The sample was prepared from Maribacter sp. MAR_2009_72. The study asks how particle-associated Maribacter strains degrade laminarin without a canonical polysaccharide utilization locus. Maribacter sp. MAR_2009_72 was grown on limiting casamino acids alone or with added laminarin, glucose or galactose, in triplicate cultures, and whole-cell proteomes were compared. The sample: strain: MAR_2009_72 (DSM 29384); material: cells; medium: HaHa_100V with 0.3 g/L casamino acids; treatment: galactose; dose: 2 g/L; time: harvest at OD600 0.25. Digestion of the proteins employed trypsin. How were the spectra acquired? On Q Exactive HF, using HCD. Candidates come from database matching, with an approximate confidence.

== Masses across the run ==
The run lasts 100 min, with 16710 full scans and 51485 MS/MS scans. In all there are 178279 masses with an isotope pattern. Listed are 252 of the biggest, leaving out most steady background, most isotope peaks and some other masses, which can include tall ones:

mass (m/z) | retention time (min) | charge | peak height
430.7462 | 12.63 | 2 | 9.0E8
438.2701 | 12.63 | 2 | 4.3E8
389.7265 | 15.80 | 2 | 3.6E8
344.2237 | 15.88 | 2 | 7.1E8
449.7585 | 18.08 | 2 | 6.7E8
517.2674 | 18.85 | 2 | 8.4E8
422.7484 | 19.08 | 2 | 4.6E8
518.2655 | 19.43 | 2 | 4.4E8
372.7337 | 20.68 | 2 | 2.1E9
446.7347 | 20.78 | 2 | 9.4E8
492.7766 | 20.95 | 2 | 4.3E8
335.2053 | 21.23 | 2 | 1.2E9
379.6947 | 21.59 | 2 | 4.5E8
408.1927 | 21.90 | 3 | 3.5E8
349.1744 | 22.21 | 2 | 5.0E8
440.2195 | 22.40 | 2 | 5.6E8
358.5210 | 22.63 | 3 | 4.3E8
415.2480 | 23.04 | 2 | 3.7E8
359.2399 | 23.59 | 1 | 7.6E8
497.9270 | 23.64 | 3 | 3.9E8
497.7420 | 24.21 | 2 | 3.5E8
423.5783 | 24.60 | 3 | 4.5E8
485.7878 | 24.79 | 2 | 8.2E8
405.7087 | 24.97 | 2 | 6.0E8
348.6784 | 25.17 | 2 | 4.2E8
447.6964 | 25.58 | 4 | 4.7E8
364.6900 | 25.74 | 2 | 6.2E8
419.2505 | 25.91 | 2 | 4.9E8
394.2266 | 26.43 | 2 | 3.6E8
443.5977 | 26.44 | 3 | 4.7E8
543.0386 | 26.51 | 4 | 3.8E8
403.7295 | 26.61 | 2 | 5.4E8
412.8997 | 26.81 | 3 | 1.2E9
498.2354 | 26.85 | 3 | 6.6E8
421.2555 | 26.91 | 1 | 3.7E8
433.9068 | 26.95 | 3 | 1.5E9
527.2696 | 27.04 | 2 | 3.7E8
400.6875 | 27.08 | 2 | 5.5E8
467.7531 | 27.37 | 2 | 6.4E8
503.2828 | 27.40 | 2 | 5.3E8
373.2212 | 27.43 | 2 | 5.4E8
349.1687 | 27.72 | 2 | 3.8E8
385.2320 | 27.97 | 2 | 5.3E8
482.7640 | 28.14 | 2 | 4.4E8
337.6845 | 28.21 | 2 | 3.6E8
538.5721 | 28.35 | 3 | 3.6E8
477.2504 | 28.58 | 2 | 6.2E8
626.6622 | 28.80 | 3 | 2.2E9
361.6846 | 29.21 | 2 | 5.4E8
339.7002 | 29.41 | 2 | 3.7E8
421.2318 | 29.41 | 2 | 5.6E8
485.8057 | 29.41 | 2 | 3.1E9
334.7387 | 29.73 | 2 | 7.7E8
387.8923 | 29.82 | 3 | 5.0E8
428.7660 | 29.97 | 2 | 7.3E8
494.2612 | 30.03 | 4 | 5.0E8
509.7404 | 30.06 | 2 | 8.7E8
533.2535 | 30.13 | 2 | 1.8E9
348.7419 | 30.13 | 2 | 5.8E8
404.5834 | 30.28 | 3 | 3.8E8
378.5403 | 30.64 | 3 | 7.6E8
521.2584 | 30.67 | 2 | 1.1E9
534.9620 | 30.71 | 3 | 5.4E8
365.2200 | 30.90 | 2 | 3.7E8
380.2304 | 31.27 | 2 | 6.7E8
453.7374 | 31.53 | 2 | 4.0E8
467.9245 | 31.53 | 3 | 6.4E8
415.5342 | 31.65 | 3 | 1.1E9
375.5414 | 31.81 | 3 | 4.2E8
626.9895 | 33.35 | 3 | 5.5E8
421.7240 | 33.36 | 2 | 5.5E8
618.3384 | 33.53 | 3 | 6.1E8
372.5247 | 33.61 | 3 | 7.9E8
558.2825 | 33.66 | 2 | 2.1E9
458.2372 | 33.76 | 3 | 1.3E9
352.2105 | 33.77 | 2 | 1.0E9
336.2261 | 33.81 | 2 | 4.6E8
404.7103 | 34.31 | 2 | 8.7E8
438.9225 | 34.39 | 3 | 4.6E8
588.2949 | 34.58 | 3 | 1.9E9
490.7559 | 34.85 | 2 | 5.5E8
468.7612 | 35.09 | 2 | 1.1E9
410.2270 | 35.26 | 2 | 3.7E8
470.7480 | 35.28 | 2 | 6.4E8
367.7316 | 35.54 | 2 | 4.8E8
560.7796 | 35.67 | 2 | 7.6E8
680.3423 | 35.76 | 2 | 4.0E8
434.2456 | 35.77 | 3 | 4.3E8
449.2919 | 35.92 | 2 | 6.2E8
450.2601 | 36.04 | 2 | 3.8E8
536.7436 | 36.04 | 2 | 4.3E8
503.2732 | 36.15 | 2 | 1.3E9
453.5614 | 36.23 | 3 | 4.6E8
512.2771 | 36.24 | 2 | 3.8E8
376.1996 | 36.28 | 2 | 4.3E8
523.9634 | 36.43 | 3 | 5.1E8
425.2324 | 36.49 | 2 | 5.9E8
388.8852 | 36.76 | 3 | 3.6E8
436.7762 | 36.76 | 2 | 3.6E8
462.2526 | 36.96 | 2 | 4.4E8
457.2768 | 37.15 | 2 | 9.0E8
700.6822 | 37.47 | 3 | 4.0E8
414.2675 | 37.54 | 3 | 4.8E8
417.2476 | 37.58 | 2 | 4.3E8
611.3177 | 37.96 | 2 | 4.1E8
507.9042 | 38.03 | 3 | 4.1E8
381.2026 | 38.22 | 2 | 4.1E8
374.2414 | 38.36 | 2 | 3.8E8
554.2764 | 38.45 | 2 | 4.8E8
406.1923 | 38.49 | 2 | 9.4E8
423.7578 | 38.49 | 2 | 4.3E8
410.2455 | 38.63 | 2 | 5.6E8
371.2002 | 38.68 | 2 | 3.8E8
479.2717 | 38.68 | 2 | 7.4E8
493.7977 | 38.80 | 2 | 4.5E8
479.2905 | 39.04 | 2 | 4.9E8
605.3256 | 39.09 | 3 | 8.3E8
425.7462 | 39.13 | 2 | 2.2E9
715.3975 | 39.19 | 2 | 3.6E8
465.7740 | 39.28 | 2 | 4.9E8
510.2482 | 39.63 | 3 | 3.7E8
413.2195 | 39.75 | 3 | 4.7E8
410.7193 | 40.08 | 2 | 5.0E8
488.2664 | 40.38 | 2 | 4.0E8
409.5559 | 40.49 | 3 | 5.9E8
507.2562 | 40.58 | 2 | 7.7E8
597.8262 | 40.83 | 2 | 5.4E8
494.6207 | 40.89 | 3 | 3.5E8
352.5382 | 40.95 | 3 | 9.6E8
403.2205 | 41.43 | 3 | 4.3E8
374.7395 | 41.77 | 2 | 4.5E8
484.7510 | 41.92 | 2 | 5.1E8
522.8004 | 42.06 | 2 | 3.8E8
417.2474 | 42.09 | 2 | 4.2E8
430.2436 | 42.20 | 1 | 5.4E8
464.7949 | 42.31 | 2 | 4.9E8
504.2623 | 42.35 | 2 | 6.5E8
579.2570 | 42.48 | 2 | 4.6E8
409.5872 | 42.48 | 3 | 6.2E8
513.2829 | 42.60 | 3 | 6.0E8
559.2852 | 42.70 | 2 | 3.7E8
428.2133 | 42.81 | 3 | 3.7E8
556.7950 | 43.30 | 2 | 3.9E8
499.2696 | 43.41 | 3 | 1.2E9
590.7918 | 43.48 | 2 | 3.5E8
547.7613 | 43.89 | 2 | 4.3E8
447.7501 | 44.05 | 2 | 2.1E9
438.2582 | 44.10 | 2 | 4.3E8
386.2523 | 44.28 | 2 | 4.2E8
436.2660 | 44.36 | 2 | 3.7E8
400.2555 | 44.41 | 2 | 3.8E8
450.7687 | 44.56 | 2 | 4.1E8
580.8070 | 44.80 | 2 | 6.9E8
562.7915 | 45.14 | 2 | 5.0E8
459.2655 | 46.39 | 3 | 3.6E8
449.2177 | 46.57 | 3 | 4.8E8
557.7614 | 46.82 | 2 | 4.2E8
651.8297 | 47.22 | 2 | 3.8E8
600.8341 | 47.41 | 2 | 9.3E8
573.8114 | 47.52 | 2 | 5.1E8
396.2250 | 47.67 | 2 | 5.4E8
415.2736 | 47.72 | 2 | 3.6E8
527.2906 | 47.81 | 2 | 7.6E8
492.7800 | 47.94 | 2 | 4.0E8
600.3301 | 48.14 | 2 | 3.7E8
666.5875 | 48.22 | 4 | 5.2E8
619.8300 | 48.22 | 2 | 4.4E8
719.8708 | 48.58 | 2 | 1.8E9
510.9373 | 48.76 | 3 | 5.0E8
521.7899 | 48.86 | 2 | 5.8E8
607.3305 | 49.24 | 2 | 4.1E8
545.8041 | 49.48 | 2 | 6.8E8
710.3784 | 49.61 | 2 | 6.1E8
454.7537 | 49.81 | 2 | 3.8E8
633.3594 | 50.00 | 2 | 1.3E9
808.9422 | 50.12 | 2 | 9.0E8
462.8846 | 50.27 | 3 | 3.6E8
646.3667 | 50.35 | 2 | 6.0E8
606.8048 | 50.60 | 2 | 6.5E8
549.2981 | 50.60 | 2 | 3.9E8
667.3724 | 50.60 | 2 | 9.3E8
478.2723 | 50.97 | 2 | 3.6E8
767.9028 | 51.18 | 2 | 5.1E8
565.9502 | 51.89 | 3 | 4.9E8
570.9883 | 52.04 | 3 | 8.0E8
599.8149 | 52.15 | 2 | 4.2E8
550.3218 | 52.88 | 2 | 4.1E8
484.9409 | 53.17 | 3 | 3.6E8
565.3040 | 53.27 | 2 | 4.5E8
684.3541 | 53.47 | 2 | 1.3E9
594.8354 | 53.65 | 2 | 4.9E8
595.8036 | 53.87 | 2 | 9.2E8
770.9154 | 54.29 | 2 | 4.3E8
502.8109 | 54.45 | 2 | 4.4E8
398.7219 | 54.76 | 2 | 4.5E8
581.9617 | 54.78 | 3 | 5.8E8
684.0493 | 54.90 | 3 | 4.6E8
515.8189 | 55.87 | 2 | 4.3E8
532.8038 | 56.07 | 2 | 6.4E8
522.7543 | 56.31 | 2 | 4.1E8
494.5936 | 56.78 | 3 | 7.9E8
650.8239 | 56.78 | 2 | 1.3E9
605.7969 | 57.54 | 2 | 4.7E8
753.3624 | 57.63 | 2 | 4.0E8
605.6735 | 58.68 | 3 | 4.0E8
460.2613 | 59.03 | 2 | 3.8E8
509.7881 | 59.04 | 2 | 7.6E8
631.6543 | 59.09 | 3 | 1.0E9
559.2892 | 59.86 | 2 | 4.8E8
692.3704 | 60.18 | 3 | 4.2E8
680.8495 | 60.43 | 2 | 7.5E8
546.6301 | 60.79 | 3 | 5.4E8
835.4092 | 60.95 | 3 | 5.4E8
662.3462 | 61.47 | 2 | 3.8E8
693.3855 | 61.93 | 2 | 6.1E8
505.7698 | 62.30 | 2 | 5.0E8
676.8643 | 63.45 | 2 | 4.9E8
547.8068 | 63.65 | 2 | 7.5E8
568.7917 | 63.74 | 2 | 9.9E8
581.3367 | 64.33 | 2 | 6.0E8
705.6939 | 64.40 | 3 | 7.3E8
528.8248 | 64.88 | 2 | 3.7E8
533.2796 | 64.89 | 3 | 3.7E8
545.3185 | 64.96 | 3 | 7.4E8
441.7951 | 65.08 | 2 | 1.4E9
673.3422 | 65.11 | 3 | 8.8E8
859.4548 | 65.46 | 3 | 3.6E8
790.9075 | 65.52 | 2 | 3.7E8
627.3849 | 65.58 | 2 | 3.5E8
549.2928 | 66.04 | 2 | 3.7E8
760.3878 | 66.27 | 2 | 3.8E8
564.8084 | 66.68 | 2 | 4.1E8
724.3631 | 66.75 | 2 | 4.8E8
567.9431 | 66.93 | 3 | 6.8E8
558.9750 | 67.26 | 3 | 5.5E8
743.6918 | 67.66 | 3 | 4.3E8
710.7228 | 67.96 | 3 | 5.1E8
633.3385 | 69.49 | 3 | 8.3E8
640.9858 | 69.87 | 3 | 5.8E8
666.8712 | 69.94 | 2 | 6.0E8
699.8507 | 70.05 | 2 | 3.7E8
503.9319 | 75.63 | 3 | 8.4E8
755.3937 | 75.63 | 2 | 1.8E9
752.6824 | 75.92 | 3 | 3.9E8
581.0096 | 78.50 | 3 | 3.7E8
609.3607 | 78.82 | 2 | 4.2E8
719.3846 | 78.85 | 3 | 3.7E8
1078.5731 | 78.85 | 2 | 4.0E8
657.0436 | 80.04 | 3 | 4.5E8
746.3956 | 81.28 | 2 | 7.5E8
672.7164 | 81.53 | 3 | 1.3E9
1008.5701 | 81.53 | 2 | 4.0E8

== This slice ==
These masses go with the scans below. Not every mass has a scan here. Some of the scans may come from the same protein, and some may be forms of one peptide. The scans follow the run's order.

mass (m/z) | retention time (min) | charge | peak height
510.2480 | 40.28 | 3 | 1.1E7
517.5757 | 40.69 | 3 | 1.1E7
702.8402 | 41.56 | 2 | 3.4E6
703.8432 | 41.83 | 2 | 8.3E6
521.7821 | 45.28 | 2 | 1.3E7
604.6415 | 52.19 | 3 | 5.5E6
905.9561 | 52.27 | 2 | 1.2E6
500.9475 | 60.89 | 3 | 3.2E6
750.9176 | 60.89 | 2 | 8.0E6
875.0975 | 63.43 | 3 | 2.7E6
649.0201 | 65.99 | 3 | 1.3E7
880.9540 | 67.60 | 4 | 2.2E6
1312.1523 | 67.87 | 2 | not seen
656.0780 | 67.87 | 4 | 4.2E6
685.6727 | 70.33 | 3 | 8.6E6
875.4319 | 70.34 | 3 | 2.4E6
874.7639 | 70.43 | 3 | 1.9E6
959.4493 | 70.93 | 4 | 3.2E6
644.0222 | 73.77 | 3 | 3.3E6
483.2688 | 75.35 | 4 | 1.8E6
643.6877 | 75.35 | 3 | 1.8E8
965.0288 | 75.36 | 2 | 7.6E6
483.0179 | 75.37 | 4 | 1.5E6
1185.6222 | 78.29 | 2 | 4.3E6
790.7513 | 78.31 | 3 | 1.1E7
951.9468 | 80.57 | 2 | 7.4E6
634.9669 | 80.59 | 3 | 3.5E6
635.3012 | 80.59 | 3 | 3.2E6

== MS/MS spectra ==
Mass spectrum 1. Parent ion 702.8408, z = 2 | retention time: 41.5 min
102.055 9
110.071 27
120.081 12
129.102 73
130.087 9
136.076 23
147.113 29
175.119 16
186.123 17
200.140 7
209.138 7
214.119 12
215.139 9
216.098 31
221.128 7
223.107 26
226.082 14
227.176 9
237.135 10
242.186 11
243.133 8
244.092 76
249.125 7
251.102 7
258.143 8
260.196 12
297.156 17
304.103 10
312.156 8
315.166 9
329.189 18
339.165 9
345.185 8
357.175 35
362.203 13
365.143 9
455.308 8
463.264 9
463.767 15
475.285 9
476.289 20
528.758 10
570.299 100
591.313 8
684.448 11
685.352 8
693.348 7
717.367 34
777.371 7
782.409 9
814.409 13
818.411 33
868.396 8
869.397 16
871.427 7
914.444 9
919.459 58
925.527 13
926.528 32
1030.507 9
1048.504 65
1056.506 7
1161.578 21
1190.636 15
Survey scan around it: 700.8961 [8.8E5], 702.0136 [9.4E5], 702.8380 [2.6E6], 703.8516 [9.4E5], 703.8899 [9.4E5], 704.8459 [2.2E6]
Peaks accounted for:
imm(E) 102.055
imm(F) 120.081
y1 175.119
int EI-CO 215.139
a2 216.098
b2-H2O 226.082
int EI 243.133
b2 244.092
y3 329.189
b3-H2O 339.165
b3 357.175
y6 570.299
y7 717.367
y8 818.411
y9 919.459
y10 1048.504
y11 1161.578
Proposed sequence: NEIETTFPGSPGR (99%)
From: Carboxypeptidase Q (SAMN05192545_3094, A0ABY0UVB2, Maribacter dokdonensis)

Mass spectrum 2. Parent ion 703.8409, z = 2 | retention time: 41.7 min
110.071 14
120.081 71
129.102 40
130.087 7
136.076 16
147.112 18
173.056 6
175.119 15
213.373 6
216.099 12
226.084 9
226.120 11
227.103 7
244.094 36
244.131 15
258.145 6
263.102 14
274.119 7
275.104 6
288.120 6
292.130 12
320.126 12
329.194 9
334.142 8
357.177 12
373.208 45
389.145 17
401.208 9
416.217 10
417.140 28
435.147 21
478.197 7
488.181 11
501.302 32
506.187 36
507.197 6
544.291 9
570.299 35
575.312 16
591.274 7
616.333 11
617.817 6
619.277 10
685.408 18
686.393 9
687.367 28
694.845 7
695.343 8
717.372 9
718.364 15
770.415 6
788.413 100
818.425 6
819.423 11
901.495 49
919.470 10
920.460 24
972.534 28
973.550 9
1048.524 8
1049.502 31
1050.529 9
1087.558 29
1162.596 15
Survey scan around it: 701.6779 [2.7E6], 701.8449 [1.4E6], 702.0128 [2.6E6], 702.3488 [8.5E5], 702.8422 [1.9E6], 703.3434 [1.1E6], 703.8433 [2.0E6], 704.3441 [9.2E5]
Peaks accounted for:
imm(F) 120.081
y1 175.119
a2 216.099
b2-H2O 226.084
b2 244.094
y3 329.194
b3 357.177
y6 570.299
y7 717.372
y8 818.425
y8 13C 819.423
y9 919.470
y10 1048.524
Proposed sequence: NEIETTFPGSPGR picked at isotope +2 (99%)
From: Carboxypeptidase Q (SAMN05192545_3094, A0ABY0UVB2, Maribacter dokdonensis)

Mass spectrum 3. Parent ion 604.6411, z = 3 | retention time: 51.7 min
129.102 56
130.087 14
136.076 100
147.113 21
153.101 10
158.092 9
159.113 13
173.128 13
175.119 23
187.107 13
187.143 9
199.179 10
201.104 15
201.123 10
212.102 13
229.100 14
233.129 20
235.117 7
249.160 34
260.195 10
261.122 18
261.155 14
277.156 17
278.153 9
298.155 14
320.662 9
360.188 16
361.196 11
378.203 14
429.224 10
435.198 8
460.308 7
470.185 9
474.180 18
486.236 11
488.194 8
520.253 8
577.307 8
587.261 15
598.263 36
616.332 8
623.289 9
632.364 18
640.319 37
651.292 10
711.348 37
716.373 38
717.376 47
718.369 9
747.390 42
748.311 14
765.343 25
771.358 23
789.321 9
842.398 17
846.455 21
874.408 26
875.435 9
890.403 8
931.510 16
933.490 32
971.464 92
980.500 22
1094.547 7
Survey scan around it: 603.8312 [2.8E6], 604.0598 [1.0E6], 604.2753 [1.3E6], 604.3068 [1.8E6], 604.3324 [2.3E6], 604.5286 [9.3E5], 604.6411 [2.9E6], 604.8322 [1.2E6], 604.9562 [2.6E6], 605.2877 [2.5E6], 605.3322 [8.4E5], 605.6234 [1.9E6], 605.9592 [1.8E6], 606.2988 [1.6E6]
Peaks accounted for:
y1-H2O 129.102
y1-NH3 130.087
imm(Y) 136.076
y1 147.113
y2 260.195
y4 460.308
int PMMN 474.180
b4 520.253
y6 632.364
b5 651.292
y7 747.390
b6-NH3 748.311
b6 765.343
y8 846.455
y9 933.490
Proposed sequence: KYPMMNISVDGDTVIK picked at isotope +1 (99%)

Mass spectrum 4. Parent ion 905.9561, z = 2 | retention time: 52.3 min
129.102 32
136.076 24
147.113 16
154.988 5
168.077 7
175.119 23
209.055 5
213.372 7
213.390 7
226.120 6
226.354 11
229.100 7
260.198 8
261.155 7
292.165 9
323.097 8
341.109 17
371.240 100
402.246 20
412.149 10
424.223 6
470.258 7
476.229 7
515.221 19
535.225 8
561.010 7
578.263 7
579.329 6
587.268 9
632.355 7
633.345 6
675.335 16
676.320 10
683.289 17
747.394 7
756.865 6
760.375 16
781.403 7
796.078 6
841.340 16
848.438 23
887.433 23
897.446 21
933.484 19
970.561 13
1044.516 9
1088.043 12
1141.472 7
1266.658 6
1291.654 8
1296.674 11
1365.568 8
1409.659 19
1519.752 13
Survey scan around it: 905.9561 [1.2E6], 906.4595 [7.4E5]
Peaks accounted for:
y1-H2O 129.102
imm(Y) 136.076
y1 147.113
y2 260.198
b2 292.165
int PMMNI 587.268
y6 632.355
y7 747.394
y14^2 760.375
prec-NH3^2 897.446
y9 933.484
y12 1291.654
y14 1519.752
Proposed sequence: KYPMMNISVDGDTVIK (90%)

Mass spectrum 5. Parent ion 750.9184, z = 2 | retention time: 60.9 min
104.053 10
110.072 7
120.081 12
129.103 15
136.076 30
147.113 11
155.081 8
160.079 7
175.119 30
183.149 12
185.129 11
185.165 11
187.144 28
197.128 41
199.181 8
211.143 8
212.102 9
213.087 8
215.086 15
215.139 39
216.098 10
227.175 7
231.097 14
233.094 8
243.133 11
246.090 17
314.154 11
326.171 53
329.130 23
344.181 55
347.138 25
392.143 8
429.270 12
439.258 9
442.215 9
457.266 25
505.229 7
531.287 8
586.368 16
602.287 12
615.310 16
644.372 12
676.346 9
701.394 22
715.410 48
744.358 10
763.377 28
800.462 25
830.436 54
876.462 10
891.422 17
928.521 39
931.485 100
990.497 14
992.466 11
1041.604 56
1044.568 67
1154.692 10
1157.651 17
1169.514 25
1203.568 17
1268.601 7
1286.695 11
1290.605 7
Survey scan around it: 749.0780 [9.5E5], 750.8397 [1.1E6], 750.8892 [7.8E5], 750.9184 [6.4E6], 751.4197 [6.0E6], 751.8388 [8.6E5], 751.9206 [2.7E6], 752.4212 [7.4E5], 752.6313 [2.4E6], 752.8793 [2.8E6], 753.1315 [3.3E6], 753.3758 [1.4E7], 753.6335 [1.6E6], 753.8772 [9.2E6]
Peaks accounted for:
imm(M) 104.053
y1 175.119
b2 246.090
b3-H2O 329.130
b3 347.138
b4-H2O 442.215
y5 586.368
y6 701.394
y7 800.462
y8 928.521
y9 1041.604
y10 1154.692
Proposed sequence: MNTILQVDLAQVR (90%)

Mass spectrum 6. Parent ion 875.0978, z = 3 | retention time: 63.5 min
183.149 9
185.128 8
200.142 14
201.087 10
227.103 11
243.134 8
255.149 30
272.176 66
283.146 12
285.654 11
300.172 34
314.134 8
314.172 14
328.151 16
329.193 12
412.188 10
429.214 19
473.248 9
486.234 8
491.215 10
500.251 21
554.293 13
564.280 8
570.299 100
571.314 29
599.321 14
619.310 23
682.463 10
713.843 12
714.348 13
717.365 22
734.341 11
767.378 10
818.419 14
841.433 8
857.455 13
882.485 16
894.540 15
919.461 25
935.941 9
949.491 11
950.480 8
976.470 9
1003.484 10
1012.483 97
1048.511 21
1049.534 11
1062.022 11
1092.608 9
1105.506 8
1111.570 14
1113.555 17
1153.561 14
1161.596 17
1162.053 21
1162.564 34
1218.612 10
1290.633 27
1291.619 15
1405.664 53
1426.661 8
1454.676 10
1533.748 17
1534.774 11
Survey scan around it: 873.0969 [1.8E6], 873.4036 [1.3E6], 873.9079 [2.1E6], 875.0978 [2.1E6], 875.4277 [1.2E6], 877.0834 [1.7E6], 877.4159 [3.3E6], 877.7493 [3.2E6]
Peaks accounted for:
int EA 201.087
int PE 227.103
int LE 243.134
a2 272.176
y6^2 285.654
b2 300.172
int LEA 314.172
int PET 328.151
y3 329.193
b3 429.214
y5 473.248
int PETY 491.215
b4 500.251
y6 570.299
b5 599.321
int PETYK 619.310
y7 717.365
int PETYKN[Deamidated] 734.341
y14^2 767.378
y8 818.419
y9 919.461
y18-H2O^2 1003.484
y18^2 1012.483
y10 1048.511
y19^2 1062.022
y21-NH3^2 1153.561
y11 1161.596
y21^2 1162.053
y21^2 13C 1162.564
y22^2 1218.612
y12 1290.633
y13 1405.664
y14 1533.748
Proposed sequence: WLEAVPETYKN[Deamidated]EIETTFPGSPGR picked at isotope +1 (90%)
From: Carboxypeptidase Q (SAMN05192545_3094, A0ABY0UVB2, Maribacter dokdonensis)

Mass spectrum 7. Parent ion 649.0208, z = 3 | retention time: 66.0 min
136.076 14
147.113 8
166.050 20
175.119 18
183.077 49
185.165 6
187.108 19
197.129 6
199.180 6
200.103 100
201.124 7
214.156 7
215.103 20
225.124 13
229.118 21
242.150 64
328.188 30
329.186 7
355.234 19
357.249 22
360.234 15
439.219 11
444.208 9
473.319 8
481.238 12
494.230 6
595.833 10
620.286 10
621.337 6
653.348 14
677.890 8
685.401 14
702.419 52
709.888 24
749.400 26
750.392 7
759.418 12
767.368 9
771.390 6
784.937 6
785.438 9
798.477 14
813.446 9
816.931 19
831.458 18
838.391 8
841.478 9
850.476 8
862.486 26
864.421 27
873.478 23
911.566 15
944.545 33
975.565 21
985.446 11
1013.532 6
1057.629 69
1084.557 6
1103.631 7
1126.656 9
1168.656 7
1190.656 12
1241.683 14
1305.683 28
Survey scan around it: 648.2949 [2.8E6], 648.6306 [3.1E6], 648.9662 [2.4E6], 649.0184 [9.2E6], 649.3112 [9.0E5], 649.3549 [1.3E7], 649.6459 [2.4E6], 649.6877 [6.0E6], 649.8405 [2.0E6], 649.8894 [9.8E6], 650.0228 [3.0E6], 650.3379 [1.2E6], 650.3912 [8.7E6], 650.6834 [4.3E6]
Peaks accounted for:
y1 175.119
b2-NH3 183.077
b2 200.103
int IDV 328.188
int QLI 355.234
y3 360.234
int IDSQ 444.208
y4 473.319
y10^2 595.833
y11^2 653.348
y12-CH4SO^2 677.890
y6-CH4SO 685.401
y12^2 709.888
y6 749.400
y13^2 759.418
y14-CH4SO^2 784.937
y14-CH4SO^2 13C 785.438
y14^2 816.931
y15-CH4SO^2 841.478
y7 862.486
y15^2 873.478
y8-CH4SO 911.566
y8 975.565
y9 1103.631
y10-CH4SO 1126.656
y10 1190.656
y11-CH4SO 1241.683
y11 1305.683
Proposed sequence: AQIDVIDSQLIEM[Oxidation]LGKR (99%)

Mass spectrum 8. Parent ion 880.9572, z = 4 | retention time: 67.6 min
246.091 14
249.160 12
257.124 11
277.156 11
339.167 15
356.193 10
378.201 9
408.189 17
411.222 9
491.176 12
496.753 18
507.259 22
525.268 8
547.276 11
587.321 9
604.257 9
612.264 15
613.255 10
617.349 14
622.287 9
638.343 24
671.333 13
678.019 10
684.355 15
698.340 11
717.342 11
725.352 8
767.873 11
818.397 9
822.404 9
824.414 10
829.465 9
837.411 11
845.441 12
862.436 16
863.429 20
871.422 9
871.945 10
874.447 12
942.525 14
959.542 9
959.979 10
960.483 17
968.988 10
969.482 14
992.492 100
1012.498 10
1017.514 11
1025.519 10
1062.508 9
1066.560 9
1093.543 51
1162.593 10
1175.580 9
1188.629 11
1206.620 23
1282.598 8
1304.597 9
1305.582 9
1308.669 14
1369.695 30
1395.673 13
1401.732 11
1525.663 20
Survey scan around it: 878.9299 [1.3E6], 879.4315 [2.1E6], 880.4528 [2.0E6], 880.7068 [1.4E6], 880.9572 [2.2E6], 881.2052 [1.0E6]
Peaks accounted for:
int YL-CO 249.160
b2 257.124
int YL 277.156
b3-NH3 339.167
b3 356.193
int YLT 378.201
int PYDD 491.176
y8^2 496.753
int PQPPS 507.259
b5-NH3 525.268
y9^2 547.276
int PYDDI 604.257
int PPSTDN 612.264
y5 617.349
b6-NH3 638.343
int PYDDII 717.342
b16-H2O^2 845.441
b18-H2O^2 959.979
b18-NH3^2 960.483
b18^2 968.988
b18^2 13C 969.482
y8 992.492
b19^2 1025.519
b20-NH3^2 1066.560
y9 1093.543
y10-H2O 1188.629
y10 1206.620
b12-NH3 1308.669
y11 1369.695
Proposed sequence: QQVSVITTDKPQPPSTDNLVYLTPYDDIIEK picked at isotope +3 (85%)

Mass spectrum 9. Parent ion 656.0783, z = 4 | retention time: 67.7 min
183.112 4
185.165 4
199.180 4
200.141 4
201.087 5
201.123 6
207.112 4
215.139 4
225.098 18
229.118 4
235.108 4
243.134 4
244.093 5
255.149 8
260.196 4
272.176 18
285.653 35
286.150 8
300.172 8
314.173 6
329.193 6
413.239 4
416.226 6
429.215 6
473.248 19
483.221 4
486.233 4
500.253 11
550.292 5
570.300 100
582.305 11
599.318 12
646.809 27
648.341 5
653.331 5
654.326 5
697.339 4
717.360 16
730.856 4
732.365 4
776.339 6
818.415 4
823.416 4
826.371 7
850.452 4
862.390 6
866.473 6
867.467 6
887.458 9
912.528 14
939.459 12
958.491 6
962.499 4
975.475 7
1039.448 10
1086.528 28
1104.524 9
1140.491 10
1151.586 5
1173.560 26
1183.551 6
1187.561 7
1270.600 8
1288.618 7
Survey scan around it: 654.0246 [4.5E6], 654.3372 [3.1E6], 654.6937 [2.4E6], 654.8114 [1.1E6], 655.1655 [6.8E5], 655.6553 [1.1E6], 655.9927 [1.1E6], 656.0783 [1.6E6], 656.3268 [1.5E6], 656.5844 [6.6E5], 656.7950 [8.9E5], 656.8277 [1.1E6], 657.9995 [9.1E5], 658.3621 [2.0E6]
Against scan 1, this peptide measures about 1216.62 Da heavier. Shared peaks include that scan's y3, y6 and y8.
Peaks accounted for:
a2 272.176
y6^2 285.653
b2 300.172
int LEA 314.173
y3 329.193
int LEAV 413.239
y4 416.226
b3 429.215
y5 473.248
b4 500.253
y6 570.300
b5 599.318
b12^2 730.856
y8 818.415
Proposed sequence: WLEAVPETYKNEIETTFPGSPGR (99%)
From: Carboxypeptidase Q (SAMN05192545_3094, A0ABY0UVB2, Maribacter dokdonensis)

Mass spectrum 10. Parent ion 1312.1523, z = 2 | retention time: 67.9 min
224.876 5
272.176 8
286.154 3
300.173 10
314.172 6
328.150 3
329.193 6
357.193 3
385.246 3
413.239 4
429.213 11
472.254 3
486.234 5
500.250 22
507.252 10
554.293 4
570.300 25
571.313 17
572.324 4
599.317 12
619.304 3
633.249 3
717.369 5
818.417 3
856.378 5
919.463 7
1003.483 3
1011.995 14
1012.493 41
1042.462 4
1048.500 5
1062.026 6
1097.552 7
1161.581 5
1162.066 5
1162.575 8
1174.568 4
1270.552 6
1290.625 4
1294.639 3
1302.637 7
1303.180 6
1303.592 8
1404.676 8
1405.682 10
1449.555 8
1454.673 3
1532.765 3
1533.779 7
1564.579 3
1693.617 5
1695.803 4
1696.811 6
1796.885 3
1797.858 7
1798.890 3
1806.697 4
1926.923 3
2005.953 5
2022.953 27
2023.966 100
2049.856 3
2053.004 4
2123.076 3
Peaks accounted for:
a2 272.176
b2 300.173
int LEA 314.172
int PET 328.150
y3 329.193
int LEAV 413.239
b3 429.213
a4 472.254
b4 500.250
y6 570.300
b5 599.317
y7 717.369
y8 818.417
y9 919.463
y18-H2O^2 1003.483
y18^2 1012.493
y10 1048.500
y19^2 1062.026
y20^2 1097.552
y11 1161.581
y21^2 1162.066
y21^2 13C 1162.575
y12 1290.625
prec-H2O^2 1302.637
y13 1405.682
y14 1533.779
y15 1696.811
y16 1797.858
y17 1926.923
y18-H2O 2005.953
y18 2023.966
b17 2053.004
Proposed sequence: WLEAVPETYKN[Deamidated]EIETTFPGSPGR picked at isotope +1 (90%)
From: Carboxypeptidase Q (SAMN05192545_3094, A0ABY0UVB2, Maribacter dokdonensis)

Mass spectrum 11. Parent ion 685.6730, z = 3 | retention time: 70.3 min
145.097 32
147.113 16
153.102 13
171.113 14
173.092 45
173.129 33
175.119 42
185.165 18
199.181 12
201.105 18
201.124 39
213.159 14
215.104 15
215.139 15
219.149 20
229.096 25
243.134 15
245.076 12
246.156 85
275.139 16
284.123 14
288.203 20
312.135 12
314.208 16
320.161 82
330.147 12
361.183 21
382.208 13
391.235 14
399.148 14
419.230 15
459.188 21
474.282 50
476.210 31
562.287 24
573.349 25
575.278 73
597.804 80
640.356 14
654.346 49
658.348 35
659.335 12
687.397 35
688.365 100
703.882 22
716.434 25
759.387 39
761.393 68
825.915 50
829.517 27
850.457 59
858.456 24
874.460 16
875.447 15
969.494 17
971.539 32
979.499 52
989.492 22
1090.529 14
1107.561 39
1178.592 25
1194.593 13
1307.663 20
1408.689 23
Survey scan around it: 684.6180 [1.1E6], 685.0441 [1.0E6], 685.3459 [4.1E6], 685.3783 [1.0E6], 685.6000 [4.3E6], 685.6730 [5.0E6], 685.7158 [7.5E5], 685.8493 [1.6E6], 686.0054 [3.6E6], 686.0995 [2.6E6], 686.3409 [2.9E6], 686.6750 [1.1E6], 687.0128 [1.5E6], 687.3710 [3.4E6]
Peaks accounted for: none
Proposed sequence: no confident match

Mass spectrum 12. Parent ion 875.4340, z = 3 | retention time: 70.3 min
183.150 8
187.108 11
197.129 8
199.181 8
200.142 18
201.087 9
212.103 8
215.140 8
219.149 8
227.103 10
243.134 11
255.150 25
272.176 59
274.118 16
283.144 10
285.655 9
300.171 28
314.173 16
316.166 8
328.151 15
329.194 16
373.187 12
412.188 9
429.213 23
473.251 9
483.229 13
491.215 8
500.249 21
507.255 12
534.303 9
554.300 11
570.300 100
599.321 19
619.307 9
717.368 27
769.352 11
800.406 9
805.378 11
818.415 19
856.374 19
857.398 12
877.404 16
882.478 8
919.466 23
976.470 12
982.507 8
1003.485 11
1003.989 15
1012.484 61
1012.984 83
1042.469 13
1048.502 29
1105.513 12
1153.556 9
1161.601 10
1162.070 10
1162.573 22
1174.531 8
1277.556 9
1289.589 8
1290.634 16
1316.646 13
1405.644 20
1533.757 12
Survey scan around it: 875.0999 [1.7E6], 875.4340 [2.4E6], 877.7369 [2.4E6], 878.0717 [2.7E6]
Peaks accounted for:
int VP 197.129
int EA 201.087
int LE-CO 215.140
int PE 227.103
int LE 243.134
a2 272.176
y6^2 285.655
b2 300.171
int LEA 314.173
int PET 328.151
y3 329.194
b3 429.213
y5 473.251
int PETY 491.215
b4 500.249
y6 570.300
b5 599.321
int PETYK 619.307
y7 717.368
y8-H2O 800.406
y8 818.415
y9 919.466
y18-H2O^2 1003.485
y18-H2O^2 13C 1003.989
y18^2 1012.484
y18^2 13C 1012.984
y10 1048.502
y21-NH3^2 1153.556
y11 1161.601
y21^2 1162.070
y21^2 13C 1162.573
y12 1290.634
y13 1405.644
y14 1533.757
Proposed sequence: WLEAVPETYKN[Deamidated]EIETTFPGSPGR picked at isotope +2 (90%)
From: Carboxypeptidase Q (SAMN05192545_3094, A0ABY0UVB2, Maribacter dokdonensis)

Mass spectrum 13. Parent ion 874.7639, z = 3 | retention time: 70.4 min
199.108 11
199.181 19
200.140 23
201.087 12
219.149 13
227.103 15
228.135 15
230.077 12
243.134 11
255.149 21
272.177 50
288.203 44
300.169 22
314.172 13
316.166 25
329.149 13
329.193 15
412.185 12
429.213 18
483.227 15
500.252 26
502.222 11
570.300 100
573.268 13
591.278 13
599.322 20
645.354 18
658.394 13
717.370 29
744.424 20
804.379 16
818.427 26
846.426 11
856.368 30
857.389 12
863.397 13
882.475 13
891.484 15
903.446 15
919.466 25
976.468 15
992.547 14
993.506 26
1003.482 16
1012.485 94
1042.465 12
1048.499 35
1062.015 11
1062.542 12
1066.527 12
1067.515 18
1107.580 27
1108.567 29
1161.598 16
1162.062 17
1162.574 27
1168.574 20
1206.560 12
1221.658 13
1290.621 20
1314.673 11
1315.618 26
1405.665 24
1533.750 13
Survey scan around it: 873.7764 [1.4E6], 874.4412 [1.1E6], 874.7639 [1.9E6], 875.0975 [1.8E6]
Compared with scan 9, the neutral mass is about 0.99 Da heavier. The peaks in common include that scan's b2, b3, b4, b5, y3, y6 and y8.
Peaks accounted for:
int PE-CO 199.108
int EA 201.087
int PE 227.103
int LE 243.134
a2 272.177
b2 300.169
int LEA 314.172
y3 329.193
b3 429.213
b4 500.252
y6 570.300
b5 599.322
y7 717.370
y8 818.427
y9 919.466
y18-H2O^2 1003.482
y18^2 1012.485
y10 1048.499
y19^2 1062.015
b18-H2O^2 1066.527
y11 1161.598
y21^2 1162.062
y12 1290.621
b11-NH3 1315.618
y13 1405.665
y14 1533.750
Proposed sequence: WLEAVPETYKN[Deamidated]EIETTFPGSPGR (95%)
From: Carboxypeptidase Q (SAMN05192545_3094, A0ABY0UVB2, Maribacter dokdonensis)

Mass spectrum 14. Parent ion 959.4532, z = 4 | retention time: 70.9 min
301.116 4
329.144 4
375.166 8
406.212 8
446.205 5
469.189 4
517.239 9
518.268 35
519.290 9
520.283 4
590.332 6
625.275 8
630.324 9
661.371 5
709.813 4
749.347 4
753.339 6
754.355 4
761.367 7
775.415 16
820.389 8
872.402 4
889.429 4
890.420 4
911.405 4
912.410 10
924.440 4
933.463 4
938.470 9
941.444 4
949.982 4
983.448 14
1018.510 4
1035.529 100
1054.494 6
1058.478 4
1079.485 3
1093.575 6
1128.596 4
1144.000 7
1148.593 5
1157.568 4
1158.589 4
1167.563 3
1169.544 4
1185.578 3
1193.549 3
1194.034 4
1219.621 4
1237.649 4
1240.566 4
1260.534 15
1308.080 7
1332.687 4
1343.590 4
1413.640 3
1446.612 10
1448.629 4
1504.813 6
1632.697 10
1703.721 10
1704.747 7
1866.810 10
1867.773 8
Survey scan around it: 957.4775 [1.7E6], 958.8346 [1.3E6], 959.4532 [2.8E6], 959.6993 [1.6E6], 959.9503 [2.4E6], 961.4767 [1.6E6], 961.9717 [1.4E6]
Peaks accounted for:
int NDA 301.116
int VND 329.144
int PYN 375.166
y3 406.212
int PYNA 446.205
b4 469.189
int PYNAA 517.239
y9^2 518.268
y4 519.290
y5 590.332
b6 625.275
int PYNAAI 630.324
y6 661.371
b8 753.339
y7 775.415
b10 911.405
b10 13C 912.410
y8 938.470
y9-NH3 1018.510
y9 1035.529
b11 1058.478
b19^2 1079.485
b20^2 1144.000
y10 1148.593
y20-H2O^2 1185.578
b21^2 1193.549
b13 1260.534
b23^2 1308.080
b24^2 1343.590
b14 1446.612
b26^2 1448.629
b15 1632.697
b16 1703.721
b17 1866.810
Proposed sequence: MAEHGVGAGTFSDWWAYKYEVNDAIPYNAAIMQK picked at isotope +1 (99%)

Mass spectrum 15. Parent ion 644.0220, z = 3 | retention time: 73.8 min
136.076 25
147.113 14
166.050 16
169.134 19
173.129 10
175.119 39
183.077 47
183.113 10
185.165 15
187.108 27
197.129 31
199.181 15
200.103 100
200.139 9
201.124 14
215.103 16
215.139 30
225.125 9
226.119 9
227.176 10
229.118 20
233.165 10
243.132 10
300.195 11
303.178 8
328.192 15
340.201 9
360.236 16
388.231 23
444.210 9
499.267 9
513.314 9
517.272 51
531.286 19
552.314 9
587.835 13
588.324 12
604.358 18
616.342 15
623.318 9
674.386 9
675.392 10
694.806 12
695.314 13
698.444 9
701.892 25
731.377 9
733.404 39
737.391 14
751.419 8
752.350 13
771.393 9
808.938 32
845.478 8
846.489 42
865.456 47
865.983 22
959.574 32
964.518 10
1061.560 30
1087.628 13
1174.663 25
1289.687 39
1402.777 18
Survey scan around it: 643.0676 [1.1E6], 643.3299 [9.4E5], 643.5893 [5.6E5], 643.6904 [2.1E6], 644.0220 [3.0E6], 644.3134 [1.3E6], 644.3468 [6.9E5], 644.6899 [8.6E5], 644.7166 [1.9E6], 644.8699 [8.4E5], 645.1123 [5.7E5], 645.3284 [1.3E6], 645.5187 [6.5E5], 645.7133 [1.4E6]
Peaks accounted for:
y1 175.119
b2-NH3 183.077
int DV-CO 187.108
int LI-CO 199.181
b2 200.103
int ID-CO 201.124
int DV 215.103
int IE-CO 215.139
int IE-H2O 225.125
int LI 227.176
int ID 229.118
int IE 243.132
y3 360.236
int IDSQ 444.210
y10^2 587.835
y5 604.358
y12^2 701.892
y6 733.404
b7-H2O 737.391
y13^2 751.419
y14^2 808.938
y7 846.489
y8 959.574
y9 1087.628
y10 1174.663
y11 1289.687
y12 1402.777
Proposed sequence: AQIDVIDSQLIEMLGKR picked at isotope +1 (99%)

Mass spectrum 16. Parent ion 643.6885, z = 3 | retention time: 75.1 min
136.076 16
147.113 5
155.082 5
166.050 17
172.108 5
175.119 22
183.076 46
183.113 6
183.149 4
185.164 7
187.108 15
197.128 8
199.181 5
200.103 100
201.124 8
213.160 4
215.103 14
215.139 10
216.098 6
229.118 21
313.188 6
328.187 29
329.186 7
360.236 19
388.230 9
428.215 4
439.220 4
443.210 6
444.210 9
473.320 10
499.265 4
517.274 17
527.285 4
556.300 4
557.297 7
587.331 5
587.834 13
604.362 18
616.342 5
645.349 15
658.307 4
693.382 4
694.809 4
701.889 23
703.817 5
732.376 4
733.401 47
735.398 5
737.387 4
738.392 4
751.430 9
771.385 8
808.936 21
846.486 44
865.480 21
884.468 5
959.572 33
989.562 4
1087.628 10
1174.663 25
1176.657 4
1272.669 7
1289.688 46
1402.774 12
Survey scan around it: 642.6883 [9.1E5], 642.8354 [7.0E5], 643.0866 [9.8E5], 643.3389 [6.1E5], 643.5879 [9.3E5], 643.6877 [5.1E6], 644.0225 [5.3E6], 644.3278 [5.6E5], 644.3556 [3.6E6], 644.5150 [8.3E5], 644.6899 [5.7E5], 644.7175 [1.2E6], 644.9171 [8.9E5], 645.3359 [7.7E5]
Compared with scan 7, this peptide measures about 16.00 Da lighter. Shared peaks include that scan's b2, y1, y3 and y4. Moved by the same mass: scan 7's y6 to 733.401, y7 to 846.486, y8 to 959.572, y9 to 1087.628, y10 to 1174.663.
Peaks accounted for:
a2 172.108
y1 175.119
b2-NH3 183.076
int VI-CO 185.164
int DV-CO 187.108
b2 200.103
int ID-CO 201.124
int VI 213.160
int DV 215.103
int SQ 216.098
int ID 229.118
b3 313.188
int IDV 328.187
y3 360.236
b4 428.215
int IDSQ 444.210
y4 473.320
b5 527.285
y5-NH3 587.331
y10^2 587.834
y5 604.362
y11^2 645.349
y12-NH3^2 693.382
y12^2 701.889
y6 733.401
b7-H2O 737.387
y13^2 751.430
y14^2 808.936
y7 846.486
y15^2 865.480
y8 959.572
y9 1087.628
y10 1174.663
y11-NH3 1272.669
y11 1289.688
y12 1402.774
Proposed sequence: AQIDVIDSQLIEMLGKR (99%)

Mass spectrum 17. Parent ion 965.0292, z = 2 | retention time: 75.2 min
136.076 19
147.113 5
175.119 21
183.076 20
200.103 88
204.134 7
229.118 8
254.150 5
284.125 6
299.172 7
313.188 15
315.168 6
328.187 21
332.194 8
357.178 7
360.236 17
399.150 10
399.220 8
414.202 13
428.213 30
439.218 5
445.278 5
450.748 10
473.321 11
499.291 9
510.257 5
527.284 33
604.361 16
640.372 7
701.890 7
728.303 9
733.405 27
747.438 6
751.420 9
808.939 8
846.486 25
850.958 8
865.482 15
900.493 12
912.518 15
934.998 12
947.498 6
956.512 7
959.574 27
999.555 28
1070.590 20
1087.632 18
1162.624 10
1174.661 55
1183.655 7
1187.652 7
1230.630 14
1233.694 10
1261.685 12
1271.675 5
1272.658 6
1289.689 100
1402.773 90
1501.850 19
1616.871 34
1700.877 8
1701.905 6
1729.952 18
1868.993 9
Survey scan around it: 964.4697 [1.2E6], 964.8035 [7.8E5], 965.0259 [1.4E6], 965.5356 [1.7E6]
Same neutral mass as scan 16, in a different charge state and at about the same time. The peaks in common include that scan's y9, y10, y11, y12, y12^2, y13^2, y14^2 and y15^2.
Peaks accounted for:
y1 175.119
b2-NH3 183.076
b2 200.103
int ID 229.118
b3 313.188
int IDV 328.187
int QID 357.178
y3 360.236
b4 428.213
y4 473.321
a5 499.291
b5-NH3 510.257
b5 527.284
y5 604.361
b6 640.372
y12^2 701.890
y6 733.405
y13^2 751.420
y14^2 808.939
y7 846.486
y15^2 865.482
prec-NH3^2 956.512
y8 959.574
y9 1087.632
y10 1174.661
y11-H2O 1271.675
y11-NH3 1272.658
y11 1289.689
y12 1402.773
y13 1501.850
y14 1616.871
y15 1729.952
Proposed sequence: AQIDVIDSQLIEMLGKR (99%)

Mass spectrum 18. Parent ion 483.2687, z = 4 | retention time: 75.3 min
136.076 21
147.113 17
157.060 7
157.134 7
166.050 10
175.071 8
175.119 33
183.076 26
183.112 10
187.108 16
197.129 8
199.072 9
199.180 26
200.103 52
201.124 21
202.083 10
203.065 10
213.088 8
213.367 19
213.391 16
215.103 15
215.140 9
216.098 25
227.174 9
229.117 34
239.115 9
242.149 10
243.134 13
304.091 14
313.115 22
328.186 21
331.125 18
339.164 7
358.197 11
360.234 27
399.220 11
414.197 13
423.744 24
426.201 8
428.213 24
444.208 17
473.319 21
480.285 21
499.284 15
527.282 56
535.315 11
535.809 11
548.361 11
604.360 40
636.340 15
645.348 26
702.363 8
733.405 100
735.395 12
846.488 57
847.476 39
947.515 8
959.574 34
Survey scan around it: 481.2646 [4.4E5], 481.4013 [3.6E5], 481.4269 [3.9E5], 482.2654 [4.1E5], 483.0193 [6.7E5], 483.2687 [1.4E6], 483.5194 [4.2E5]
Peaks accounted for:
int DS-CO 175.071
y1 175.119
b2-NH3 183.076
int DV-CO 187.108
int LI-CO 199.180
b2 200.103
int ID-CO 201.124
int DS 203.065
int DV 215.103
int IE-CO 215.140
int SQ 216.098
int LI 227.174
int ID 229.117
int QI 242.149
int IE 243.134
int DSQ-H2O 313.115
int IDV 328.186
int DSQ 331.125
y6-H2O^2 358.197
y3 360.234
y7^2 423.744
b4 428.213
int IDSQ 444.208
y4 473.319
y8^2 480.285
a5 499.284
b5 527.282
y9-H2O^2 535.315
y9-NH3^2 535.809
y5 604.360
y11-H2O^2 636.340
y11^2 645.348
y6 733.405
y7 846.488
y8 959.574
Proposed sequence: AQIDVIDSQLIEMLGKR picked at isotope +1 (99%)

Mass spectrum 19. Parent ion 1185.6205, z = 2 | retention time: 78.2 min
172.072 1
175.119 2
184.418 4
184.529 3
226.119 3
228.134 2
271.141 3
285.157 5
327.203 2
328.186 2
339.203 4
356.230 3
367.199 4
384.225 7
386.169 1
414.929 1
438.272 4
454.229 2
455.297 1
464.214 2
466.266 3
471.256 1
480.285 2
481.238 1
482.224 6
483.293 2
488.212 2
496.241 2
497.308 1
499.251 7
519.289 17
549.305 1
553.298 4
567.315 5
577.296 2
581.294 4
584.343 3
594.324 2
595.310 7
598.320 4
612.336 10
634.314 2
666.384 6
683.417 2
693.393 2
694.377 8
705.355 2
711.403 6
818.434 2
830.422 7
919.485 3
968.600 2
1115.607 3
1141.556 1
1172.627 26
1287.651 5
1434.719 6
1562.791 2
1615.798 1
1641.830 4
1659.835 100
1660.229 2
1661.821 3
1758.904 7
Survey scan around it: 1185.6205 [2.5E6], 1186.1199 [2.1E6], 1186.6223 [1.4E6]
Peaks accounted for:
int GN 172.072
y1 175.119
int PQ 226.119
int NL 228.134
int VGN 271.141
int GNL 285.157
int NLV 327.203
b3 328.186
b4-H2O 367.199
int VGNL 384.225
int DVGN 386.169
int LVPQ 438.272
a5 471.256
b5-H2O 481.238
b5-NH3 482.224
int PQFD 488.212
b5 499.251
y5 519.289
y11-H2O^2 549.305
a6 584.343
b6-H2O 594.324
b6-NH3 595.310
b6 612.336
y6 634.314
b7-H2O 693.393
b7-NH3 694.377
y7 705.355
b7 711.403
y8 818.434
y16^2 830.422
y9 919.485
y11 1115.607
y12 1172.627
y13 1287.651
y14 1434.719
y15 1562.791
y16-H2O 1641.830
y16 1659.835
y17 1758.904
Proposed sequence: LDVGNLVPQFDGPVTLADGSTVR (99%)

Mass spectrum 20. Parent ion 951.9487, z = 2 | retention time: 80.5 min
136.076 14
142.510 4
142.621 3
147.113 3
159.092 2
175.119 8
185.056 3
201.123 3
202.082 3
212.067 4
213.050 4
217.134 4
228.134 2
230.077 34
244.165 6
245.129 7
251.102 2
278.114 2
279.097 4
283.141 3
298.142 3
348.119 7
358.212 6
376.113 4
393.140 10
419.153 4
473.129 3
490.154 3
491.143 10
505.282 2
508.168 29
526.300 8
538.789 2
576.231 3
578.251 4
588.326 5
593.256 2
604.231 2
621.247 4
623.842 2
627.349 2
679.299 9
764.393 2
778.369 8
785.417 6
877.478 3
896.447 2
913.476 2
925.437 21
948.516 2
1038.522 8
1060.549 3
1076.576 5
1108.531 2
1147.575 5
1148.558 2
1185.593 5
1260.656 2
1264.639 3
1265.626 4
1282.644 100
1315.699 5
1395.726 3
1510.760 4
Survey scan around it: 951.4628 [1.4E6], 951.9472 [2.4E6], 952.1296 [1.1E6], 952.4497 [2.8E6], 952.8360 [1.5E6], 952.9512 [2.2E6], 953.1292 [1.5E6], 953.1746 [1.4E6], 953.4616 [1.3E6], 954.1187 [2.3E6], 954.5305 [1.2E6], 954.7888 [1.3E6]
Peaks accounted for:
imm(Y) 136.076
y1 175.119
int VT 201.123
a2 202.082
b2-H2O 212.067
b2-NH3 213.050
int PF-CO 217.134
b2 230.077
int PF 245.129
int YD-CO 251.102
int NY 278.114
int YD 279.097
int IPF 358.212
b3-NH3 376.113
b3 393.140
b4-H2O 490.154
b4-NH3 491.143
int PFIF 505.282
b4 508.168
y5 578.251
a5 593.256
b5-NH3 604.231
b5 621.247
y6 679.299
y7 778.369
y8 925.437
y9 1038.522
y10 1185.593
y11-H2O 1264.639
y11-NH3 1265.626
y11 1282.644
y12 1395.726
y13 1510.760
Proposed sequence: DNYDIPFIFVTSNSDR (99%)

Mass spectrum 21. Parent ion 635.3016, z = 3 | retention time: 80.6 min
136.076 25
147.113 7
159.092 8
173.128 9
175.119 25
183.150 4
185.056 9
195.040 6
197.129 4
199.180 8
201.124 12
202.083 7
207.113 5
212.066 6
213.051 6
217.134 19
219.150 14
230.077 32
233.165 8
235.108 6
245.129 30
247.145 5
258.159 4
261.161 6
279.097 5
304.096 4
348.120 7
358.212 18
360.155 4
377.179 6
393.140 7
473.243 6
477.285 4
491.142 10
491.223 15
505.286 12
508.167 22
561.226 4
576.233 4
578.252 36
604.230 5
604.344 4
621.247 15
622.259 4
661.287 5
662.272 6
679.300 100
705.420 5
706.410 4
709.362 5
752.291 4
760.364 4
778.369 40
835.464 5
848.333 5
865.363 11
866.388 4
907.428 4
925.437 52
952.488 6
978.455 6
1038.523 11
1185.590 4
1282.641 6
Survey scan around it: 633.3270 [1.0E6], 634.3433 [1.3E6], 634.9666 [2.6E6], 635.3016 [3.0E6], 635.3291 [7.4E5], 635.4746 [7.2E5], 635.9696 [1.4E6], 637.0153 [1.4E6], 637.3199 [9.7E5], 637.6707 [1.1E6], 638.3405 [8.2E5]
Peaks accounted for:
imm(Y) 136.076
int VT-CO 173.128
y1 175.119
int VT 201.124
a2 202.083
b2-H2O 212.066
b2-NH3 213.051
int PF-CO 217.134
int FV-CO 219.150
b2 230.077
int FI-CO 233.165
int PF 245.129
int FV 247.145
int FI 261.161
int YD 279.097
int IPF 358.212
y3-NH3 360.155
y3 377.179
b3 393.140
b4-NH3 491.142
y4 491.223
b4 508.167
y5-NH3 561.226
y5 578.252
b5-NH3 604.230
int PFIFV 604.344
b5 621.247
y6-H2O 661.287
y6-NH3 662.272
y6 679.300
y7-H2O 760.364
y7 778.369
y8-H2O 907.428
y8 925.437
b8 978.455
y9 1038.523
y10 1185.590
y11 1282.641
Proposed sequence: DNYDIPFIFVTSNSDR picked at isotope +1 (99%)

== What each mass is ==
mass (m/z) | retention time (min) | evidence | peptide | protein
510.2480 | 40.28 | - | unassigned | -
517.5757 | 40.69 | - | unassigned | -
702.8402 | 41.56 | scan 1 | NEIETTFPGSPGR | Carboxypeptidase Q (A0ABY0UVB2)
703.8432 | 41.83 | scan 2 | NEIETTFPGSPGR picked at isotope +2 | Carboxypeptidase Q (A0ABY0UVB2)
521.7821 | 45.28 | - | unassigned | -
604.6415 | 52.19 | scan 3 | KYPMMNISVDGDTVIK picked at isotope +1 | -
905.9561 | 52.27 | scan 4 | KYPMMNISVDGDTVIK | -
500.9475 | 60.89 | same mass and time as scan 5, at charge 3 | MNTILQVDLAQVR | -
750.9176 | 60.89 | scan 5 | MNTILQVDLAQVR | -
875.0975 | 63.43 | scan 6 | WLEAVPETYKN[Deamidated]EIETTFPGSPGR picked at isotope +1 | Carboxypeptidase Q (A0ABY0UVB2)
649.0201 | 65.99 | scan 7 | AQIDVIDSQLIEM[Oxidation]LGKR | -
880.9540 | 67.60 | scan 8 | QQVSVITTDKPQPPSTDNLVYLTPYDDIIEK picked at isotope +3 | -
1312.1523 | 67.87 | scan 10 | WLEAVPETYKN[Deamidated]EIETTFPGSPGR picked at isotope +1 | Carboxypeptidase Q (A0ABY0UVB2)
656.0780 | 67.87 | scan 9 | WLEAVPETYKNEIETTFPGSPGR | Carboxypeptidase Q (A0ABY0UVB2)
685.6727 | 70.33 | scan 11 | unassigned | -
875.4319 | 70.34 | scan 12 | WLEAVPETYKN[Deamidated]EIETTFPGSPGR picked at isotope +2 | Carboxypeptidase Q (A0ABY0UVB2)
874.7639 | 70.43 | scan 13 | WLEAVPETYKN[Deamidated]EIETTFPGSPGR | Carboxypeptidase Q (A0ABY0UVB2)
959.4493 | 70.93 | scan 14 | MAEHGVGAGTFSDWWAYKYEVNDAIPYNAAIMQK picked at isotope +1 | -
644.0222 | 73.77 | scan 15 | AQIDVIDSQLIEMLGKR picked at isotope +1 | -
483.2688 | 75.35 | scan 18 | AQIDVIDSQLIEMLGKR picked at isotope +1 | -
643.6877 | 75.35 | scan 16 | AQIDVIDSQLIEMLGKR | -
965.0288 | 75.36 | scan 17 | AQIDVIDSQLIEMLGKR | -
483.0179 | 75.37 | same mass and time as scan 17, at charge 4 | AQIDVIDSQLIEMLGKR | -
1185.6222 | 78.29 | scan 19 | LDVGNLVPQFDGPVTLADGSTVR | -
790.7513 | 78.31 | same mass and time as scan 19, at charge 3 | LDVGNLVPQFDGPVTLADGSTVR | -
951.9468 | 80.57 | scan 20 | DNYDIPFIFVTSNSDR | -
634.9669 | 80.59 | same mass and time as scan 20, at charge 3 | DNYDIPFIFVTSNSDR | -
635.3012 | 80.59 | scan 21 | DNYDIPFIFVTSNSDR picked at isotope +1 | -

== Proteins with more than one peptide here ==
- Scans 1, 2, 6, 9, 10, 12 and 13: 2 peptides of Carboxypeptidase Q (SAMN05192545_3094, A0ABY0UVB2, Maribacter dokdonensis). These scans cover residues 395-417 of its 515 residues.